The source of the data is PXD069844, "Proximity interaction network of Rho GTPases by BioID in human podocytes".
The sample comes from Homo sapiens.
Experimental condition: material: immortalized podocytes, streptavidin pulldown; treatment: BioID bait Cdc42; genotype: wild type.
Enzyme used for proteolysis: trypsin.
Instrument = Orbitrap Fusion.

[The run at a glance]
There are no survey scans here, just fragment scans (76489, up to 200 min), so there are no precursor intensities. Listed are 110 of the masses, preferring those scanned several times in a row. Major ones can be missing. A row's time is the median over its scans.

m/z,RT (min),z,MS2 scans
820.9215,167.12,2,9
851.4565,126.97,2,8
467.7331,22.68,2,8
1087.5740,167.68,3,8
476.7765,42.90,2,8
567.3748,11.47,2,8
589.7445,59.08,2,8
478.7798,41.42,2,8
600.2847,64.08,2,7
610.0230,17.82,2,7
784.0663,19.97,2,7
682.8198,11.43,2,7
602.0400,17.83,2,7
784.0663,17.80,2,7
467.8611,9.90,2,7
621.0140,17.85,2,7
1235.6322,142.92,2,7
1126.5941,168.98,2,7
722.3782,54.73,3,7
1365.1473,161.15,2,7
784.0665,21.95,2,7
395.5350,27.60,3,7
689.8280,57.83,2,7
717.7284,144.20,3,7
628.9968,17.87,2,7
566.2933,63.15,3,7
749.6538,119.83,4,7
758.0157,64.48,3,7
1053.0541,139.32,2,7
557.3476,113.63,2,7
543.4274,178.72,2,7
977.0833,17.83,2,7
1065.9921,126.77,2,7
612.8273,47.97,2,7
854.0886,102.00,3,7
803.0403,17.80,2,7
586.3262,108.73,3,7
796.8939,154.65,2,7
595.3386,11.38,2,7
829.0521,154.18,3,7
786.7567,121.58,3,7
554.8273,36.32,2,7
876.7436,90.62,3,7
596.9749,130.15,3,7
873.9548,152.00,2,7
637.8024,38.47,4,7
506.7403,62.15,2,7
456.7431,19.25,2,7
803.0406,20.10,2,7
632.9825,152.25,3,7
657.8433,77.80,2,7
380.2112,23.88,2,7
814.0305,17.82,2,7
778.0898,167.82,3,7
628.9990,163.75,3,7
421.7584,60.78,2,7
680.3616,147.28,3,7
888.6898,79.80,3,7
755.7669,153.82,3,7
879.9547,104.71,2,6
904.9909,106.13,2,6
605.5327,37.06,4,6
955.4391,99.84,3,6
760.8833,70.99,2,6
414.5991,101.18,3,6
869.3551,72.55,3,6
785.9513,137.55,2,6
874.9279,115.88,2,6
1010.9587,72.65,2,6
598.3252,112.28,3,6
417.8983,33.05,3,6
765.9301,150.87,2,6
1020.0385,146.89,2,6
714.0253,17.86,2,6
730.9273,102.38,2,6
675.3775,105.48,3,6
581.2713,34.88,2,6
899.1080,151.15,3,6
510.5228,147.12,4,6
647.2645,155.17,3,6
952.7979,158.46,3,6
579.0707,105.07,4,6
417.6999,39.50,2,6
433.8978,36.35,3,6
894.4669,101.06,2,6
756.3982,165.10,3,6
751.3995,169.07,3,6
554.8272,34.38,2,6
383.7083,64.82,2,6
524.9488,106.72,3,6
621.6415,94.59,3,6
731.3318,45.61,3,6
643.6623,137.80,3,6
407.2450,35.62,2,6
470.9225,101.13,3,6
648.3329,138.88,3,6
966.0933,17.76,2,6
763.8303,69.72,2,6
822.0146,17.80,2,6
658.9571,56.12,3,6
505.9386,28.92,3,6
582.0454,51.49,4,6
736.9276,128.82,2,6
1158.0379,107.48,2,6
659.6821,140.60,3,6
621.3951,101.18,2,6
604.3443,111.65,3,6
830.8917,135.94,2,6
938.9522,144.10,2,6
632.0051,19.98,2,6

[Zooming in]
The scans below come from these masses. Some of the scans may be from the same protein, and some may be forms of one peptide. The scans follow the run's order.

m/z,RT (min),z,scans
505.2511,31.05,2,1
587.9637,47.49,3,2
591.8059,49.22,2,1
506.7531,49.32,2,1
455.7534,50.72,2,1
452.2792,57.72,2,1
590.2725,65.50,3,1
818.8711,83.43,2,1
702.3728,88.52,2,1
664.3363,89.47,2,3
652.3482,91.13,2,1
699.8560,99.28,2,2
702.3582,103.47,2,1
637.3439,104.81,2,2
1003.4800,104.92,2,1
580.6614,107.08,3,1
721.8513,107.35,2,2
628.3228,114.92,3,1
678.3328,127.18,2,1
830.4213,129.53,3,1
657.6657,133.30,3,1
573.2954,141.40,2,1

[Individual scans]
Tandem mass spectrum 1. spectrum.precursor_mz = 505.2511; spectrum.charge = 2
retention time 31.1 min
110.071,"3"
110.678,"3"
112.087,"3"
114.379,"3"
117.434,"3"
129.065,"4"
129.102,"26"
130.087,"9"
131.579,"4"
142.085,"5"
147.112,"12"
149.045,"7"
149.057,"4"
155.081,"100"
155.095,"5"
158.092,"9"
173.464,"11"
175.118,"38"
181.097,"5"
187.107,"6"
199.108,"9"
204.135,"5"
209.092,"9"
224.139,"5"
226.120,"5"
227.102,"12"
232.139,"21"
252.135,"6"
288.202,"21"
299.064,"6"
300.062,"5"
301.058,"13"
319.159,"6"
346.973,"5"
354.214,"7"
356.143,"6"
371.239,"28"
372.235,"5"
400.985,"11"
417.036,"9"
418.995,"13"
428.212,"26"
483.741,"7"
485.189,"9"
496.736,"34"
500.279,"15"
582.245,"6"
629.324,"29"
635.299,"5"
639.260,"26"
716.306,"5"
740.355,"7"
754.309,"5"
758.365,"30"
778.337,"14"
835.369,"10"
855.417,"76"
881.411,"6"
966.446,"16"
Possible identities:
1. EPPGEEPVR	99%
From: Spindlin interactor and repressor of chromatin-binding protein (SPINDOC, Q9BUA3)
Identified fragments:
- 175.118: y1
- 371.239: y3
- 500.279: y4
- 629.324: y5
- 227.102: b2
- 639.260: b6
- 835.369: b8
- 158.092: y1-NH3
- 354.214: y3-NH3
- 209.092: b2-H2O
- 199.108: a2
- 496.736: p-NH3 2+
- 252.135: internal PPG
- 356.143: internal EEP
- 112.087: R-NH3 immonium

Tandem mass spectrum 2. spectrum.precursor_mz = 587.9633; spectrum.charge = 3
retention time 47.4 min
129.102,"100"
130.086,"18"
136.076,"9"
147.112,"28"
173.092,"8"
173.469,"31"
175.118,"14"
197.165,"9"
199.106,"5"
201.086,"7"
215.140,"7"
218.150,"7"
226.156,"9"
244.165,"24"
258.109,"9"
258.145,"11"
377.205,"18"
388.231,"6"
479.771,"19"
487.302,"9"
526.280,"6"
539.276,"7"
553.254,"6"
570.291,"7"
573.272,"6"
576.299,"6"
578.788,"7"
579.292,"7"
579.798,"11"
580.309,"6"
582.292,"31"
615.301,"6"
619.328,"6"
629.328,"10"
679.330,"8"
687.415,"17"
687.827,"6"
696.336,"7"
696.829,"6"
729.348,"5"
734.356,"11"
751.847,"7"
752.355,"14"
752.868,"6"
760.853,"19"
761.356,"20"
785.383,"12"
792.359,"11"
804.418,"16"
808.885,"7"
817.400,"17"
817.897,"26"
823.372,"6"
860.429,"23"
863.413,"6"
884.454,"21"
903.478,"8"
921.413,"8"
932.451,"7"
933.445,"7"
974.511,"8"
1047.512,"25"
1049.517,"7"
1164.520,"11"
Possible identities:
1. KIEQVDK[Carboxymethyl]EDEITEK	70%
From: Nucleolar protein 58 (NOP58, Q9Y2X3), if the peptide is right
Identified fragments:
- 147.112: y1
- 377.205: y3
- 619.328: y5
- 734.356: y6
- 863.413: y7
- 1049.517: y8
- 1164.520: y9
- 696.336: y11 2+
- 760.853: y12 2+
- 817.400: y13 2+
- 129.102: y1-H2O
- 130.086: y1-NH3
- 258.145: y2-H2O
- 687.827: y11-NH3 2+
- 751.847: y12-H2O 2+
- 808.885: y13-NH3 2+
- 582.292: p-NH3 3+
- 761.356: y12 2+ 13C
- 817.897: y13 2+ 13C

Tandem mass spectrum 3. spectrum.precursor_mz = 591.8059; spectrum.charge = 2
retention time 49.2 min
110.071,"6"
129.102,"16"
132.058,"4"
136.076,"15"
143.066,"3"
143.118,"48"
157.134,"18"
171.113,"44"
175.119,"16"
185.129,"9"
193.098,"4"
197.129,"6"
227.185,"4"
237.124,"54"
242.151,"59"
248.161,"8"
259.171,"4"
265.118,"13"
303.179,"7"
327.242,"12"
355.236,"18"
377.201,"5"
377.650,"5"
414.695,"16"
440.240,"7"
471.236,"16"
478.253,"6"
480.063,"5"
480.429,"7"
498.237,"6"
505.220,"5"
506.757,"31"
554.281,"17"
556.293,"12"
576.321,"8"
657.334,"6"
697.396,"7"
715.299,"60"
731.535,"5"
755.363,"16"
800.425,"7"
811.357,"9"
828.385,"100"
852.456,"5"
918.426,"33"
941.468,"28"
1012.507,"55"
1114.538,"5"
Possible identities:
1. AVAILC[Carboxymethyl]NHQR	99%
From: DNA topoisomerase 1 (TOP1, P11387)
Identified fragments:
- 175.119: y1
- 303.179: y2
- 440.240: y3
- 554.281: y4
- 715.299: y5
- 828.385: y6
- 414.695: y6 2+
- 941.468: y7
- 471.236: y7 2+
- 1012.507: y8
- 506.757: y8 2+
- 556.293: y9 2+
- 171.113: b2
- 242.151: b3
- 355.236: b4
- 811.357: y6-NH3
- 498.237: y8-NH3 2+
- 143.118: a2
- 327.242: a4
- 157.134: internal AI-CO
- 185.129: internal AI
- 110.071: H immonium

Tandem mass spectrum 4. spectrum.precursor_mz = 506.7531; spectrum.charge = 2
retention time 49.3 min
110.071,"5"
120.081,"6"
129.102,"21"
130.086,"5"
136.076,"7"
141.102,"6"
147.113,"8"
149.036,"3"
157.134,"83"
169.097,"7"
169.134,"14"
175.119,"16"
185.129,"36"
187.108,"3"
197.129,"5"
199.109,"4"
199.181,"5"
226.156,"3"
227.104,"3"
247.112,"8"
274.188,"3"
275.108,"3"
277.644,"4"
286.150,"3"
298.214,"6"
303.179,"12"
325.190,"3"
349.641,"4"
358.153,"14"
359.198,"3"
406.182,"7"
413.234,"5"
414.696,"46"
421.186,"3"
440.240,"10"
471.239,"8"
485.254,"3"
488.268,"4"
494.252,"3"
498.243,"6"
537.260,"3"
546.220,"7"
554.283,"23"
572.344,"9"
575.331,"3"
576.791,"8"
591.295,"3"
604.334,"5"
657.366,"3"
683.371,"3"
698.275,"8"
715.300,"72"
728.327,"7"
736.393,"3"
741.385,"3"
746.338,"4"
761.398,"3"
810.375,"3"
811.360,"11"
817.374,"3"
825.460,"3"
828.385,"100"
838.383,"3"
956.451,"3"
Relative to scan 3, the neutral mass is about 170.11 Da lighter. Recurring here: that scan's y1, y2, y3, y4, y5, y6, y6 2+ and y7 2+. Shifted by that mass: that scan's b4 to 185.129 (b2 here).
Possible identities:
1. AILC[Carboxymethyl]NHQR	99%
From: DNA topoisomerase 1 (TOP1, P11387) (or a close relative)
Identified fragments:
- 175.119: y1
- 303.179: y2
- 440.240: y3
- 554.283: y4
- 277.644: y4 2+
- 715.300: y5
- 358.153: y5 2+
- 828.385: y6
- 414.696: y6 2+
- 471.239: y7 2+
- 185.129: b2
- 298.214: b3
- 838.383: b7
- 286.150: y2-NH3
- 537.260: y4-NH3
- 698.275: y5-NH3
- 349.641: y5-NH3 2+
- 811.360: y6-NH3
- 406.182: y6-NH3 2+
- 157.134: a2
- 498.243: p-NH3 2+
- 247.112: internal LC[Carboxymethyl]-CO
- 275.108: internal LC[Carboxymethyl]
- 110.071: H immonium

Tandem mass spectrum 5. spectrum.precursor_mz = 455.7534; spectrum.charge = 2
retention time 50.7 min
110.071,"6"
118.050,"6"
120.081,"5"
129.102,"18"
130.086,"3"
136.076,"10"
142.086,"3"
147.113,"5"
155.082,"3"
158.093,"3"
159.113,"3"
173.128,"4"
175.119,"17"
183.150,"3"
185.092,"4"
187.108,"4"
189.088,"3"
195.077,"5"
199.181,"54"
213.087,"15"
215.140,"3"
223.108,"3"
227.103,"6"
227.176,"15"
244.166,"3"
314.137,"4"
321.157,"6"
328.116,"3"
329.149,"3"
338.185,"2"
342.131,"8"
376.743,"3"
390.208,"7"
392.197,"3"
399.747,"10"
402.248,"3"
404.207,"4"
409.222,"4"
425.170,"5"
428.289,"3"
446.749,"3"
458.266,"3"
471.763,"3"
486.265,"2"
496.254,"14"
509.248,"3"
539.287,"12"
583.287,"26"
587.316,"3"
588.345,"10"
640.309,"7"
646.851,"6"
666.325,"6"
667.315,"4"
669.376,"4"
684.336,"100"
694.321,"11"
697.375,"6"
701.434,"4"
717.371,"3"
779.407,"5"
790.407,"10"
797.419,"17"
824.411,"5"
Possible identities:
1. LLTSSAYR	99%
From: ARF GTPase-activating protein GIT2 (GIT2, Q14161)
Identified fragments:
- 175.119: y1
- 338.185: y2
- 409.222: y3
- 496.254: y4
- 583.287: y5
- 684.336: y6
- 797.419: y7
- 227.176: b2
- 158.093: y1-NH3
- 321.157: y2-NH3
- 392.197: y3-NH3
- 666.325: y6-H2O
- 667.315: y6-NH3
- 779.407: y7-H2O
- 390.208: y7-H2O 2+
- 199.181: a2
- 446.749: p-H2O 2+
- 189.088: internal TS
- 215.140: internal LT
- 136.076: Y immonium

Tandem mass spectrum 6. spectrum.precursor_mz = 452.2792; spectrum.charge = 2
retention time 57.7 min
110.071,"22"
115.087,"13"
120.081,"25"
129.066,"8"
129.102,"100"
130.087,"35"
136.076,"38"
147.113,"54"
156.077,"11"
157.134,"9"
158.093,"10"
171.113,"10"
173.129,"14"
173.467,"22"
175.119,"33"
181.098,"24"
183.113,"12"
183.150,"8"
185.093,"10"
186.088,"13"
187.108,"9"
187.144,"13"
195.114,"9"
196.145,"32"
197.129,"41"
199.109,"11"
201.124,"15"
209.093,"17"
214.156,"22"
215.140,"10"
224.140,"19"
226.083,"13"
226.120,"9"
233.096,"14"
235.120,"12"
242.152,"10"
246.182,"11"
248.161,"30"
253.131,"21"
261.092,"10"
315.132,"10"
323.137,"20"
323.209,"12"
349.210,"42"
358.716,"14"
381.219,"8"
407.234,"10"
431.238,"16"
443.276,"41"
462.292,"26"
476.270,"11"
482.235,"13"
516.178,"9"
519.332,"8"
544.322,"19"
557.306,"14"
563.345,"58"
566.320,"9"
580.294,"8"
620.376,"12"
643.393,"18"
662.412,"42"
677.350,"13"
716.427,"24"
Possible identities:
1. QLVTITTK	99%
From: ARF GTPase-activating protein GIT2 (GIT2, Q14161)
Identified fragments:
- 147.113: y1
- 248.161: y2
- 349.210: y3
- 462.292: y4
- 563.345: y5
- 662.412: y6
- 242.152: b2
- 129.102: y1-H2O
- 130.087: y1-NH3
- 224.140: b2-H2O
- 323.209: b3-H2O
- 214.156: a2
- 443.276: p-H2O 2+

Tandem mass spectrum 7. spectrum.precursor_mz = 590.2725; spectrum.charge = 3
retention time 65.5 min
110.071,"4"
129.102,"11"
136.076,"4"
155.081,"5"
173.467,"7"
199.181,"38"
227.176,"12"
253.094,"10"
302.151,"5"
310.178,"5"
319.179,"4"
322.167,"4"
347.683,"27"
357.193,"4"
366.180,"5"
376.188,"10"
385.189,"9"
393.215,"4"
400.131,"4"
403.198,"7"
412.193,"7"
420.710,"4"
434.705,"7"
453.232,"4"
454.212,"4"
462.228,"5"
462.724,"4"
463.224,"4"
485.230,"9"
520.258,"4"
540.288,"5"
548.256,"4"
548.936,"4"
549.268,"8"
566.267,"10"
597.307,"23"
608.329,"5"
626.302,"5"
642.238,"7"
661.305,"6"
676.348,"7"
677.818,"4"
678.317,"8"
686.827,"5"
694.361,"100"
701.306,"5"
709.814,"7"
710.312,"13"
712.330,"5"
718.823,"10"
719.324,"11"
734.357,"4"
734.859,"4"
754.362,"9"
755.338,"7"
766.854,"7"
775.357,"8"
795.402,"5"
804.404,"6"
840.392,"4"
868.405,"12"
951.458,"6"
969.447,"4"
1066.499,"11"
Possible identities: no reliable match

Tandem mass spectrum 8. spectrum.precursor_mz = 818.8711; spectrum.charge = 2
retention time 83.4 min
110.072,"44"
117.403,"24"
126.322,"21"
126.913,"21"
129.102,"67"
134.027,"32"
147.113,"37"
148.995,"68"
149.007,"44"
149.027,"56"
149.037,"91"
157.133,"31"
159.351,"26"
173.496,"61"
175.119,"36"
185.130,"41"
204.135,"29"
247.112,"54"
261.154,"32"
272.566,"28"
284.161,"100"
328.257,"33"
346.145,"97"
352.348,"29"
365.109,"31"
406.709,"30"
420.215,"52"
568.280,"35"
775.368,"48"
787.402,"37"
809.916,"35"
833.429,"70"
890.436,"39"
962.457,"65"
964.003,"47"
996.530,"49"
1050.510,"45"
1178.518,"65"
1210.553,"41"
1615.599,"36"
Possible identities:
1. LAC[Carboxymethyl]LSEEGNEIESGK	99%
From: Exosome complex exonuclease RRP44 (DIS3, Q9Y2L1)
Identified fragments:
- 147.113: y1
- 204.135: y2
- 420.215: y4
- 962.457: y9
- 1178.518: y11
- 185.130: b2
- 346.145: b3
- 129.102: y1-H2O
- 157.133: a2

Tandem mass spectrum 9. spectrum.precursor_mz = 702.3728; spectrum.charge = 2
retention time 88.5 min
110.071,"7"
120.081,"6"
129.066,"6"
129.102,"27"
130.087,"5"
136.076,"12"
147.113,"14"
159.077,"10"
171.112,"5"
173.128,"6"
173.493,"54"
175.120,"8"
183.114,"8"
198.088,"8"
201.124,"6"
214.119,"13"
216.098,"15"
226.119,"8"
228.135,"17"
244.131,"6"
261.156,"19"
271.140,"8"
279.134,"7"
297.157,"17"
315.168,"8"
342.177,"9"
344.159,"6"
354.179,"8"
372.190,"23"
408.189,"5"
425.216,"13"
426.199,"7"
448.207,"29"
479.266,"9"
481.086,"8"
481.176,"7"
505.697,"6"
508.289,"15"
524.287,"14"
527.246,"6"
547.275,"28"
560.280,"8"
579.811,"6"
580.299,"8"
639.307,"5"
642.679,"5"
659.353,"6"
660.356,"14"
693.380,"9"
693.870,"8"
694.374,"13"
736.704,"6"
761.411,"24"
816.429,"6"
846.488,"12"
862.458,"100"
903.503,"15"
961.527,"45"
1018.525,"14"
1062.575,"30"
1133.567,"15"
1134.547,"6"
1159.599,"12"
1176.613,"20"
Possible identities: not identified

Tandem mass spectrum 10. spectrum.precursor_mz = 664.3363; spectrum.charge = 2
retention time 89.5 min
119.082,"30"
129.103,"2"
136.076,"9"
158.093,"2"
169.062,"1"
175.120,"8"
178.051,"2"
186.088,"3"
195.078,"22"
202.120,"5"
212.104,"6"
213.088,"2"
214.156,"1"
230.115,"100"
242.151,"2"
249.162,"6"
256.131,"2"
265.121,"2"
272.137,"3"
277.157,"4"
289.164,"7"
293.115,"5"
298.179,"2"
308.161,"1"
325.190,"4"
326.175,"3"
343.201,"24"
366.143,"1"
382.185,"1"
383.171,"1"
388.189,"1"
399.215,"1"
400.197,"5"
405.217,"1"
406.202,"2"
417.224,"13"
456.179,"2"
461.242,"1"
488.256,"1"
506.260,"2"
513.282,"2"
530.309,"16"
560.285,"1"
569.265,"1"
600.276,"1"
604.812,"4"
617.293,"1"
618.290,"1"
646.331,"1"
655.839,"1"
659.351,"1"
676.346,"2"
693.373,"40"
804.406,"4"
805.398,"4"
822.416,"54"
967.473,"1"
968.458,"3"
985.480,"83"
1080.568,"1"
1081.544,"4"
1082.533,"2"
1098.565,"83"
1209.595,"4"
Possible identities:
1. TQLYEYLQNR	99%
From: Nucleolar protein 58 (NOP58, Q9Y2X3)
Identified fragments:
- 175.120: y1
- 289.164: y2
- 417.224: y3
- 530.309: y4
- 693.373: y5
- 822.416: y6
- 985.480: y7
- 1098.565: y8
- 230.115: b2
- 343.201: b3
- 506.260: b4
- 158.093: y1-NH3
- 272.137: y2-NH3
- 399.215: y3-H2O
- 400.197: y3-NH3
- 513.282: y4-NH3
- 676.346: y5-NH3
- 804.406: y6-H2O
- 805.398: y6-NH3
- 967.473: y7-H2O
- 968.458: y7-NH3
- 1081.544: y8-NH3
- 1209.595: y9-NH3
- 604.812: y9-H2O 2+
- 212.104: b2-H2O
- 213.088: b2-NH3
- 325.190: b3-H2O
- 326.175: b3-NH3
- 488.256: b4-H2O
- 617.293: b5-H2O
- 202.120: a2
- 214.156: internal QL-CO
- 242.151: internal QL
- 249.162: internal LY-CO
- 265.121: internal YE-CO
- 277.157: internal LY
- 293.115: internal YE
- 388.189: internal LYE-H2O
- 405.217: internal QLY
- 406.202: internal LYE
- 456.179: internal YEY
- 569.265: internal LYEY
- 136.076: Y immonium

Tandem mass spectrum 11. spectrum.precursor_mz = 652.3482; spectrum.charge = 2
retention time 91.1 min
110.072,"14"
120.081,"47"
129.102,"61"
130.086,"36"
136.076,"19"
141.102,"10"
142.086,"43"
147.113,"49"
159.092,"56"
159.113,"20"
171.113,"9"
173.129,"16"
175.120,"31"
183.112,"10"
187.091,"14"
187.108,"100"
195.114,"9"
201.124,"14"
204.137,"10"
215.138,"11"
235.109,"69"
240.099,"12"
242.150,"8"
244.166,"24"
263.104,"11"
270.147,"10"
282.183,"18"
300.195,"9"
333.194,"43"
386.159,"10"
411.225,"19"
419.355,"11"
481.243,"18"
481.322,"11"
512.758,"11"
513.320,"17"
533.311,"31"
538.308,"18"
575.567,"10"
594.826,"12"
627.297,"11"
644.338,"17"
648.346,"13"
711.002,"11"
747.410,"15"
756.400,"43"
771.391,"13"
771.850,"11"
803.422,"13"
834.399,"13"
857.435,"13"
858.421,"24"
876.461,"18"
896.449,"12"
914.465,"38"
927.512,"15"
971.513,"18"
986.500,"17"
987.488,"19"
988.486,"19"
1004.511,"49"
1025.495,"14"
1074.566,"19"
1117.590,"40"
Possible identities:
1. K[Carboxymethyl]LQEVDSLWK	75%
From: Nucleolar protein 58 (NOP58, Q9Y2X3), if the peptide is right
Identified fragments:
- 147.113: y1
- 333.194: y2
- 533.311: y4
- 648.346: y5
- 747.410: y6
- 876.461: y7
- 1004.511: y8
- 1117.590: y9
- 300.195: b2
- 771.391: b6
- 858.421: b7
- 971.513: b8
- 129.102: y1-H2O
- 130.086: y1-NH3
- 986.500: y8-H2O
- 987.488: y8-NH3
- 282.183: b2-H2O
- 411.225: b3-NH3
- 159.113: a1
- 159.092: W immonium
- 988.486: y8-NH3 13C

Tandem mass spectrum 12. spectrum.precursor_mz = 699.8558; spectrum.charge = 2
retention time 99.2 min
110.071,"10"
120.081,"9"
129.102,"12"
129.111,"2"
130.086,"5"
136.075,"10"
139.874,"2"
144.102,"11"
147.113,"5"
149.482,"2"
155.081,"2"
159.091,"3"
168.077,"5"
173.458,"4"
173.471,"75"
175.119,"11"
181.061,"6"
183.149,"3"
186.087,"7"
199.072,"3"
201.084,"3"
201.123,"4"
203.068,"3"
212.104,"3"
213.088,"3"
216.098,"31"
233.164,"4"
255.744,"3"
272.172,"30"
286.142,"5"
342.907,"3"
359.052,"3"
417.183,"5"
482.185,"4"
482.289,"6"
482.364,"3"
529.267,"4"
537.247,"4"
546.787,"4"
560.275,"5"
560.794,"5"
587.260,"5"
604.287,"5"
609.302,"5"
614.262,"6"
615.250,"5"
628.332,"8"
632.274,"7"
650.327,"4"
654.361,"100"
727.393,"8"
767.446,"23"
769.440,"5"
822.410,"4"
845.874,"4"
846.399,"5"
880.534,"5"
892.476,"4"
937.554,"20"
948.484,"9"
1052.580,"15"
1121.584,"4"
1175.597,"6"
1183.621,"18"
Possible identities:
1. SQMDGLIPGVEPR	99%
From: Nucleolar protein 58 (NOP58, Q9Y2X3)
Identified fragments:
- 175.119: y1
- 272.172: y2
- 654.361: y6
- 767.446: y7
- 880.534: y8
- 937.554: y9
- 1052.580: y10
- 1183.621: y11
- 216.098: b2
- 632.274: b6
- 199.072: b2-NH3
- 614.262: b6-H2O
- 615.250: b6-NH3
- 155.081: internal PG
- 286.142: internal DGL
- 417.183: internal MDGL

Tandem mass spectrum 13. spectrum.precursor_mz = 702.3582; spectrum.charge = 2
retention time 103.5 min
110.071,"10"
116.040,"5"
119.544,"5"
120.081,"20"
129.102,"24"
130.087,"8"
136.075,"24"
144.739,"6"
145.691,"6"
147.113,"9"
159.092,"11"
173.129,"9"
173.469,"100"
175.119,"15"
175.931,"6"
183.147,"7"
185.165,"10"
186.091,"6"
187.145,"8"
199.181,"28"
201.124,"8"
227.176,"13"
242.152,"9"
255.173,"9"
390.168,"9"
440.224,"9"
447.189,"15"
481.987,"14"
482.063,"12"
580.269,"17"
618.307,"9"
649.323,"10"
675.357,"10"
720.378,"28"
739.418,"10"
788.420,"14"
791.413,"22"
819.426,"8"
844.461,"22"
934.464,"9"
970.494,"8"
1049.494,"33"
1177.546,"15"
Possible identities:
1. ILQDDVAC[Carboxymethyl]DIIK	99%
From: KRR1 small subunit processome component homolog (KRR1, Q13601)
Identified fragments:
- 147.113: y1
- 649.323: y5
- 819.426: y7
- 934.464: y8
- 1049.494: y9
- 1177.546: y10
- 227.176: b2
- 129.102: y1-H2O
- 130.087: y1-NH3
- 580.269: y10-H2O 2+
- 199.181: a2

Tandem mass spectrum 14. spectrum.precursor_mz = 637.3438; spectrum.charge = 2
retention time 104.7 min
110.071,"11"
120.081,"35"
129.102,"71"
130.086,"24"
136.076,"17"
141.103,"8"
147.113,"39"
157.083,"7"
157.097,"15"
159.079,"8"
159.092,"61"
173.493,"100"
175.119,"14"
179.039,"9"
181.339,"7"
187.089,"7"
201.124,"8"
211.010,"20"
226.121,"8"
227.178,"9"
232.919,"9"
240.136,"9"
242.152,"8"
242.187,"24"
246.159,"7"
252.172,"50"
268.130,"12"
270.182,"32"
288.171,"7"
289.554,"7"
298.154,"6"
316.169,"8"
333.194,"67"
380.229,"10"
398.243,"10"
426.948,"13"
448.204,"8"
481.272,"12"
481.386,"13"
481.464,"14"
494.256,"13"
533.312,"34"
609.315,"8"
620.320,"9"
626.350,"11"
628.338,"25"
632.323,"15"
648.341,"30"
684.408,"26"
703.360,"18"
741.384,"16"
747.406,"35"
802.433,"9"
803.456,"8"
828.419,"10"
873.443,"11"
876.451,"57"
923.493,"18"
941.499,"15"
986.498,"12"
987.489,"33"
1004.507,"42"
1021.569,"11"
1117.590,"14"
Possible identities:
1. [Formyl]-KLQEVDSLWK	90%
From: Nucleolar protein 58 (NOP58, Q9Y2X3)
Identified fragments:
- 147.113: y1
- 333.194: y2
- 533.312: y4
- 648.341: y5
- 747.406: y6
- 876.451: y7
- 1004.507: y8
- 1117.590: y9
- 157.097: b1
- 270.182: b2
- 398.243: b3
- 626.350: b5
- 741.384: b6
- 828.419: b7
- 941.499: b8
- 130.086: y1-NH3
- 316.169: y2-NH3
- 986.498: y8-H2O
- 987.489: y8-NH3
- 252.172: b2-H2O
- 380.229: b3-H2O
- 923.493: b8-H2O
- 129.102: a1
- 242.187: a2
- 628.338: p-H2O 2+
- 201.124: internal SL
- 242.152: internal LQ
- 159.092: W immonium

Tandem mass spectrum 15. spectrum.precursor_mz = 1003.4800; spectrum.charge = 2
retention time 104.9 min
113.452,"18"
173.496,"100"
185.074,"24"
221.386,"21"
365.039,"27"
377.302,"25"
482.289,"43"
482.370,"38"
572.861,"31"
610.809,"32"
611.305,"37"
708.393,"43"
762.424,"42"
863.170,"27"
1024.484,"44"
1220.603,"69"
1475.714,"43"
Possible identities:
1. TVDSQGPTPVC[Carboxymethyl]TPTFLER	60%
From: MKI67 FHA domain-interacting nucleolar phosphoprotein (NIFK, Q9BYG3), if the peptide is right
Identified fragments:
- 762.424: y6
- 1024.484: y8
- 1220.603: y10
- 610.809: y10 2+
- 1475.714: y13

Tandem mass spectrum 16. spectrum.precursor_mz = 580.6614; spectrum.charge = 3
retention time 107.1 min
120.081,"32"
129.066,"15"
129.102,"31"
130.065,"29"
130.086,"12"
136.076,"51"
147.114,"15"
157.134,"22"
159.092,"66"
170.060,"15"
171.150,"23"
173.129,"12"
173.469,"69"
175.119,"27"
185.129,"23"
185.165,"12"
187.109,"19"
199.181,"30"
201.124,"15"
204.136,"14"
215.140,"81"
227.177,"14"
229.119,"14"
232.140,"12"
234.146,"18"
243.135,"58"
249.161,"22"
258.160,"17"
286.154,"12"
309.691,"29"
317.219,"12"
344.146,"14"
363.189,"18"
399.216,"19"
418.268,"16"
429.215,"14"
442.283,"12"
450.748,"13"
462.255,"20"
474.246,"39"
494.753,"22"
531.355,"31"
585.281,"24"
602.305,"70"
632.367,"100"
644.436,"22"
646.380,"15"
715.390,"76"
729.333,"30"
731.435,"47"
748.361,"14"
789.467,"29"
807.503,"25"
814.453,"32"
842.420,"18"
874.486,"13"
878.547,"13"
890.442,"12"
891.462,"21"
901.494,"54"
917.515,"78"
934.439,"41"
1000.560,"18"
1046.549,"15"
Possible identities:
1. RKDFVSEAYLITLGK	50%
2. RKDFVSEAYLLTLGK	50%
These differ only by I and L, which have the same mass.
From: Cytoplasmic FMR1-interacting protein 1 (CYFIP1, Q7L576) (or a close relative)
Identified fragments, taking the likeliest candidate:
- 147.114: y1
- 204.136: y2
- 317.219: y3
- 418.268: y4
- 531.355: y5
- 644.436: y6
- 807.503: y7
- 878.547: y8
- 129.102: y1-H2O
- 130.086: y1-NH3
- 187.109: y2-NH3
- 201.124: y4-NH3 2+
- 715.390: b6-H2O
- 120.081: F immonium
- 136.076: Y immonium

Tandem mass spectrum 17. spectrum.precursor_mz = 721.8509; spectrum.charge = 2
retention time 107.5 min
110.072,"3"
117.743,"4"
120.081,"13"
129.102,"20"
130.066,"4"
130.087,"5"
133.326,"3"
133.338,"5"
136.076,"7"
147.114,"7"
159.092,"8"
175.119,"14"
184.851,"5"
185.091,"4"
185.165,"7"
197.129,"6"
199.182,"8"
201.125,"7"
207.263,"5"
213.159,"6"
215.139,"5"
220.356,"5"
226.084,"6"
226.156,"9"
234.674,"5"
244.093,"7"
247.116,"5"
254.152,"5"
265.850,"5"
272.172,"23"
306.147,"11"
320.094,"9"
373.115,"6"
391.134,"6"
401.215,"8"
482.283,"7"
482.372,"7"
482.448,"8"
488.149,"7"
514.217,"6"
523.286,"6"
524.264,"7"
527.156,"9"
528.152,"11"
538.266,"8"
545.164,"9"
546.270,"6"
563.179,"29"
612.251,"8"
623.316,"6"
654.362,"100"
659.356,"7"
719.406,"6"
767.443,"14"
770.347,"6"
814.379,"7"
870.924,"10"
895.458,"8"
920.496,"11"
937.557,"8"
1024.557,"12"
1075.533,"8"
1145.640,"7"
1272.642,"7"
Against scan 12, this peptide measures about 43.99 Da heavier. Shared peaks include scan 12's y1, y2, y6, y7 and y9.
Possible identities:
1. [Formyl]-SQM[Oxidation]DGLIPGVEPR	80%
2. S[Formyl]QM[Oxidation]DGLIPGVEPR	10%
Localization is not certain.
From: Nucleolar protein 58 (NOP58, Q9Y2X3)
Identified fragments, taking the likeliest candidate:
- 175.119: y1
- 272.172: y2
- 401.215: y3
- 654.362: y6
- 767.443: y7
- 937.557: y9
- 244.093: b2
- 391.134: b3
- 563.179: b5
- 226.084: b2-H2O
- 373.115: b3-H2O
- 488.149: b4-H2O
- 545.164: b5-H2O
- 254.152: internal PGV
- 320.094: internal M[Oxidation]DG

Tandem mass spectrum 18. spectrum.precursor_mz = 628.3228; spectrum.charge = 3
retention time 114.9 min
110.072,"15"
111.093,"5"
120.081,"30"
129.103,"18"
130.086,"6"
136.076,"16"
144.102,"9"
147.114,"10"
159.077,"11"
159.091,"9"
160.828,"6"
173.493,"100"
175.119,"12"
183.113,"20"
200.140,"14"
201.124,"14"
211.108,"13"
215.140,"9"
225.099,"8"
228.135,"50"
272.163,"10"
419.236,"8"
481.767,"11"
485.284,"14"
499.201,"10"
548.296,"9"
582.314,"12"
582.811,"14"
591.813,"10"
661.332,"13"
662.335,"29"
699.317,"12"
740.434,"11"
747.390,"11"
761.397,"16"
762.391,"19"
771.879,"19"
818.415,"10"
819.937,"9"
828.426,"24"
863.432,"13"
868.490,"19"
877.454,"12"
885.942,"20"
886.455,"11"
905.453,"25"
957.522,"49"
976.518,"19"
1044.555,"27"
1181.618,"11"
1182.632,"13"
Possible identities:
1. LNLSC[Carboxymethyl]IHSPVVNELMR	99%
From: Nucleolar protein 58 (NOP58, Q9Y2X3)
Identified fragments:
- 175.119: y1
- 419.236: y3
- 548.296: y4
- 662.335: y5
- 761.397: y6
- 957.522: y8
- 1044.555: y9
- 1181.618: y10
- 771.879: y13 2+
- 828.426: y14 2+
- 228.135: b2
- 582.314: y10-H2O 2+
- 211.108: b2-NH3
- 200.140: a2
- 499.201: internal SC[Carboxymethyl]IH
- 110.072: H immonium
- 582.811: y10-H2O 2+ 13C

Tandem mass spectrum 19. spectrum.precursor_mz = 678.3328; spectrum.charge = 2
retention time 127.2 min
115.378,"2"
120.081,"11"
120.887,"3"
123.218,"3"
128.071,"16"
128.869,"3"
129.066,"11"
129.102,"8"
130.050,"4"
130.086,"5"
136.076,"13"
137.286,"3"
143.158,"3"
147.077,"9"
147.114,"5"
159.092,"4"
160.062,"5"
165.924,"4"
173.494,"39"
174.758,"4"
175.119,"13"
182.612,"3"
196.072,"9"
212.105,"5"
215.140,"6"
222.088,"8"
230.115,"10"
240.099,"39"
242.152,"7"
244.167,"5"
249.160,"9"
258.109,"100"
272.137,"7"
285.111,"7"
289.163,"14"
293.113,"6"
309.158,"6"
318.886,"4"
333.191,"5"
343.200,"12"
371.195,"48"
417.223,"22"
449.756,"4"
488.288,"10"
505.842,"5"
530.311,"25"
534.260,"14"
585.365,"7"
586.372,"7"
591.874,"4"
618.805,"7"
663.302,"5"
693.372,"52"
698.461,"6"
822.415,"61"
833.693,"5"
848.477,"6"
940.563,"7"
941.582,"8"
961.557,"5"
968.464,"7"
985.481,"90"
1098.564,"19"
Relative to scan 10, the neutral mass is about 27.99 Da heavier. The peaks in common include that scan's y1, y2, y3, y4, y5, y6, y7 and y8. Shifted by that mass: scan 10's b2 to 258.109, b3 to 371.195, b4 to 534.260.
Possible identities:
1. [Formyl]-TQLYEYLQNR	90%
From: Nucleolar protein 58 (NOP58, Q9Y2X3)
Identified fragments:
- 175.119: y1
- 289.163: y2
- 417.223: y3
- 530.311: y4
- 693.372: y5
- 822.415: y6
- 985.481: y7
- 1098.564: y8
- 130.050: b1
- 258.109: b2
- 371.195: b3
- 534.260: b4
- 663.302: b5
- 272.137: y2-NH3
- 240.099: b2-H2O
- 230.115: a2
- 343.200: a3
- 242.152: internal QL
- 293.113: internal YE
- 136.076: Y immonium

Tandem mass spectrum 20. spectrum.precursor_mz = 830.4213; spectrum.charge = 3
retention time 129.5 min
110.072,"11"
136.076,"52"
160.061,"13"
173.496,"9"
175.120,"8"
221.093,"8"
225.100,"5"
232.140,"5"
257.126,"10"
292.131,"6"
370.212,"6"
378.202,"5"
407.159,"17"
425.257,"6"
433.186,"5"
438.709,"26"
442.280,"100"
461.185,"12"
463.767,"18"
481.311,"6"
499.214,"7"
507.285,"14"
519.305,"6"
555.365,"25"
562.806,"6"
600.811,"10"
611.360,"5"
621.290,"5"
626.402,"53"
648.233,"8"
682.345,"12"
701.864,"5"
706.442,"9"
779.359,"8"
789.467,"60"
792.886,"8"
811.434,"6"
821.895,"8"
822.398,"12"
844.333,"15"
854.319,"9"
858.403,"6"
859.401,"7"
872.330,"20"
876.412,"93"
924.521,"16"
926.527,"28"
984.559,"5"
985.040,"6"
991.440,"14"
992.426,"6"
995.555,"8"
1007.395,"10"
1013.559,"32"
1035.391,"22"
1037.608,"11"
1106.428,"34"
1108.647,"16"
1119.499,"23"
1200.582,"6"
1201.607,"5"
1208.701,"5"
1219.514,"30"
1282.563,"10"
Possible identities:
1. AGQILQAELLAVYGADPGTQDSSGK	99%
From: ARF GTPase-activating protein GIT2 (GIT2, Q14161)
Identified fragments:
- 378.202: y4
- 621.290: y6
- 779.359: y8
- 876.412: y9
- 438.709: y9 2+
- 991.440: y10
- 1119.499: y12
- 1282.563: y13
- 257.126: b3
- 370.212: b4
- 611.360: b6
- 811.434: b8
- 924.521: b9
- 1037.608: b10
- 1108.647: b11
- 858.403: y9-H2O
- 292.131: internal YGA
- 407.159: internal YGAD
- 136.076: Y immonium

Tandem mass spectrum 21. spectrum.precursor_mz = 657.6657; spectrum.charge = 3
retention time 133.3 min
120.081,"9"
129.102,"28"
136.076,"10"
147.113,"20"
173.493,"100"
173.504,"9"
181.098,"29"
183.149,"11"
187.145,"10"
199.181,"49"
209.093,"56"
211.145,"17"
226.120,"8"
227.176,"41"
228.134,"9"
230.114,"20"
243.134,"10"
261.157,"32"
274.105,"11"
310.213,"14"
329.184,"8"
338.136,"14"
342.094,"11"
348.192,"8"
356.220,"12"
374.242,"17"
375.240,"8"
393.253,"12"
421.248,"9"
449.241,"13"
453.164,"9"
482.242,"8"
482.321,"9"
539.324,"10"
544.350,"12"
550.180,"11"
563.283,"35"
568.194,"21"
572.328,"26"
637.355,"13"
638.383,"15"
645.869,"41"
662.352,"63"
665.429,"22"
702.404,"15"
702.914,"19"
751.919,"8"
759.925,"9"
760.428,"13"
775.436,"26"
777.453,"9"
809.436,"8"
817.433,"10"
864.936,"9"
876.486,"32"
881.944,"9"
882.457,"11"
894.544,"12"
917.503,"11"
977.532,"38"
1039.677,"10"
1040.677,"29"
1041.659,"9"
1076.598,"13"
Possible identities:
1. [Gln->pyro-Glu]-QPEDDLFDRLNTGILNK	99%
From: DNA topoisomerase 1 (TOP1, P11387)
Identified fragments:
- 147.113: y1
- 261.157: y2
- 374.242: y3
- 544.350: y5
- 572.328: y10 2+
- 645.869: y11 2+
- 702.404: y12 2+
- 759.925: y13 2+
- 817.433: y14 2+
- 881.944: y15 2+
- 209.093: b2
- 338.136: b3
- 453.164: b4
- 568.194: b5
- 129.102: y1-H2O
- 637.355: y11-NH3 2+
- 550.180: b5-H2O
- 181.098: a2
- 329.184: internal LNT
- 120.081: F immonium
- 760.428: y13 2+ 13C

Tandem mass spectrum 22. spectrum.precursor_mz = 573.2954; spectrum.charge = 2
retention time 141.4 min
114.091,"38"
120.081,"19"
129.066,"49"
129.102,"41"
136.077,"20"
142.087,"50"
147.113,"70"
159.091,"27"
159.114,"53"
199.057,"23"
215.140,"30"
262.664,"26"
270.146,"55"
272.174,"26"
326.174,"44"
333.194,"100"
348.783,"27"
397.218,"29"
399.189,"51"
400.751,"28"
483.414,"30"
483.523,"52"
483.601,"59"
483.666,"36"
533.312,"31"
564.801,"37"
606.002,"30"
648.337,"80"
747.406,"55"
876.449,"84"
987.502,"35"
Relative to scan 14, this peptide measures about 128.10 Da lighter. Recurring here: that scan's y1, y2, y4, y5, y6 and y7. Shifted by that mass: scan 14's b2 to 142.087 (b1 here), b3 to 270.146 (b2 here).
Possible identities:
1. [Formyl]-LQEVDSLWK	90%
From: Nucleolar protein 58 (NOP58, Q9Y2X3)
Identified fragments:
- 147.113: y1
- 333.194: y2
- 533.312: y4
- 648.337: y5
- 747.406: y6
- 876.449: y7
- 142.087: b1
- 270.146: b2
- 399.189: b3
- 129.102: y1-H2O
- 114.091: a1
- 159.091: W immonium

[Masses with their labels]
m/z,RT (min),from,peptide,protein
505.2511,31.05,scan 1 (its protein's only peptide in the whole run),EPPGEEPVR,SPINDOC (rests on one peptide)
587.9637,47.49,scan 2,KIEQVDK[Carboxymethyl]EDEITEK (uncertain),"NOP58, if the peptide is right"
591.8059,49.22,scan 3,AVAILC[Carboxymethyl]NHQR,TOP1
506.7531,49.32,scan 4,AILC[Carboxymethyl]NHQR,TOP1 (or a close relative)
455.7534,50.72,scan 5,LLTSSAYR,GIT2
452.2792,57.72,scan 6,QLVTITTK,GIT2
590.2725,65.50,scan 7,unlabelled,-
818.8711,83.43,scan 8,LAC[Carboxymethyl]LSEEGNEIESGK,DIS3
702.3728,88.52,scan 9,unlabelled,-
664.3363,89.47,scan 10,TQLYEYLQNR,NOP58
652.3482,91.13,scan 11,K[Carboxymethyl]LQEVDSLWK (uncertain),"NOP58, if the peptide is right"
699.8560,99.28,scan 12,SQMDGLIPGVEPR,NOP58
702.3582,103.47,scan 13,ILQDDVAC[Carboxymethyl]DIIK,KRR1
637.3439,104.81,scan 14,[Formyl]-KLQEVDSLWK,NOP58
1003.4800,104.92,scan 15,TVDSQGPTPVC[Carboxymethyl]TPTFLER (uncertain),"NIFK, if the peptide is right"
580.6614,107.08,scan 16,RKDFVSEAYLITLGK (I or L uncertain),CYFIP1 (or a close relative)
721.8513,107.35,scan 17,[Formyl]-SQM[Oxidation]DGLIPGVEPR (site uncertain),NOP58
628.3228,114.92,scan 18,LNLSC[Carboxymethyl]IHSPVVNELMR,NOP58
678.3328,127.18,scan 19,[Formyl]-TQLYEYLQNR,NOP58
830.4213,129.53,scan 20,AGQILQAELLAVYGADPGTQDSSGK,GIT2
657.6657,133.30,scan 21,[Gln->pyro-Glu]-QPEDDLFDRLNTGILNK,TOP1
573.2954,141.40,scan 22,[Formyl]-LQEVDSLWK,NOP58

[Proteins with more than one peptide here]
- Scans 3, 4 and 21: 3 peptides of DNA topoisomerase 1 (TOP1, P11387). These scans cover residues 559-575 and 625-634 of its 765 residues. 1 of the peptides could also come from a close relative.
- Scans 5, 6 and 20: 3 peptides of ARF GTPase-activating protein GIT2 (GIT2, Q14161). These scans cover residues 177-201, 702-709 and 748-755 of its 759 residues.
- Scans 10, 12, 14, 17, 18, 19 and 22: 5 peptides of Nucleolar protein 58 (NOP58, Q9Y2X3). These scans cover residues 21-30, 102-117, 121-133 and 269-278 of its 529 residues. Scans 2 and 11 may belong here too.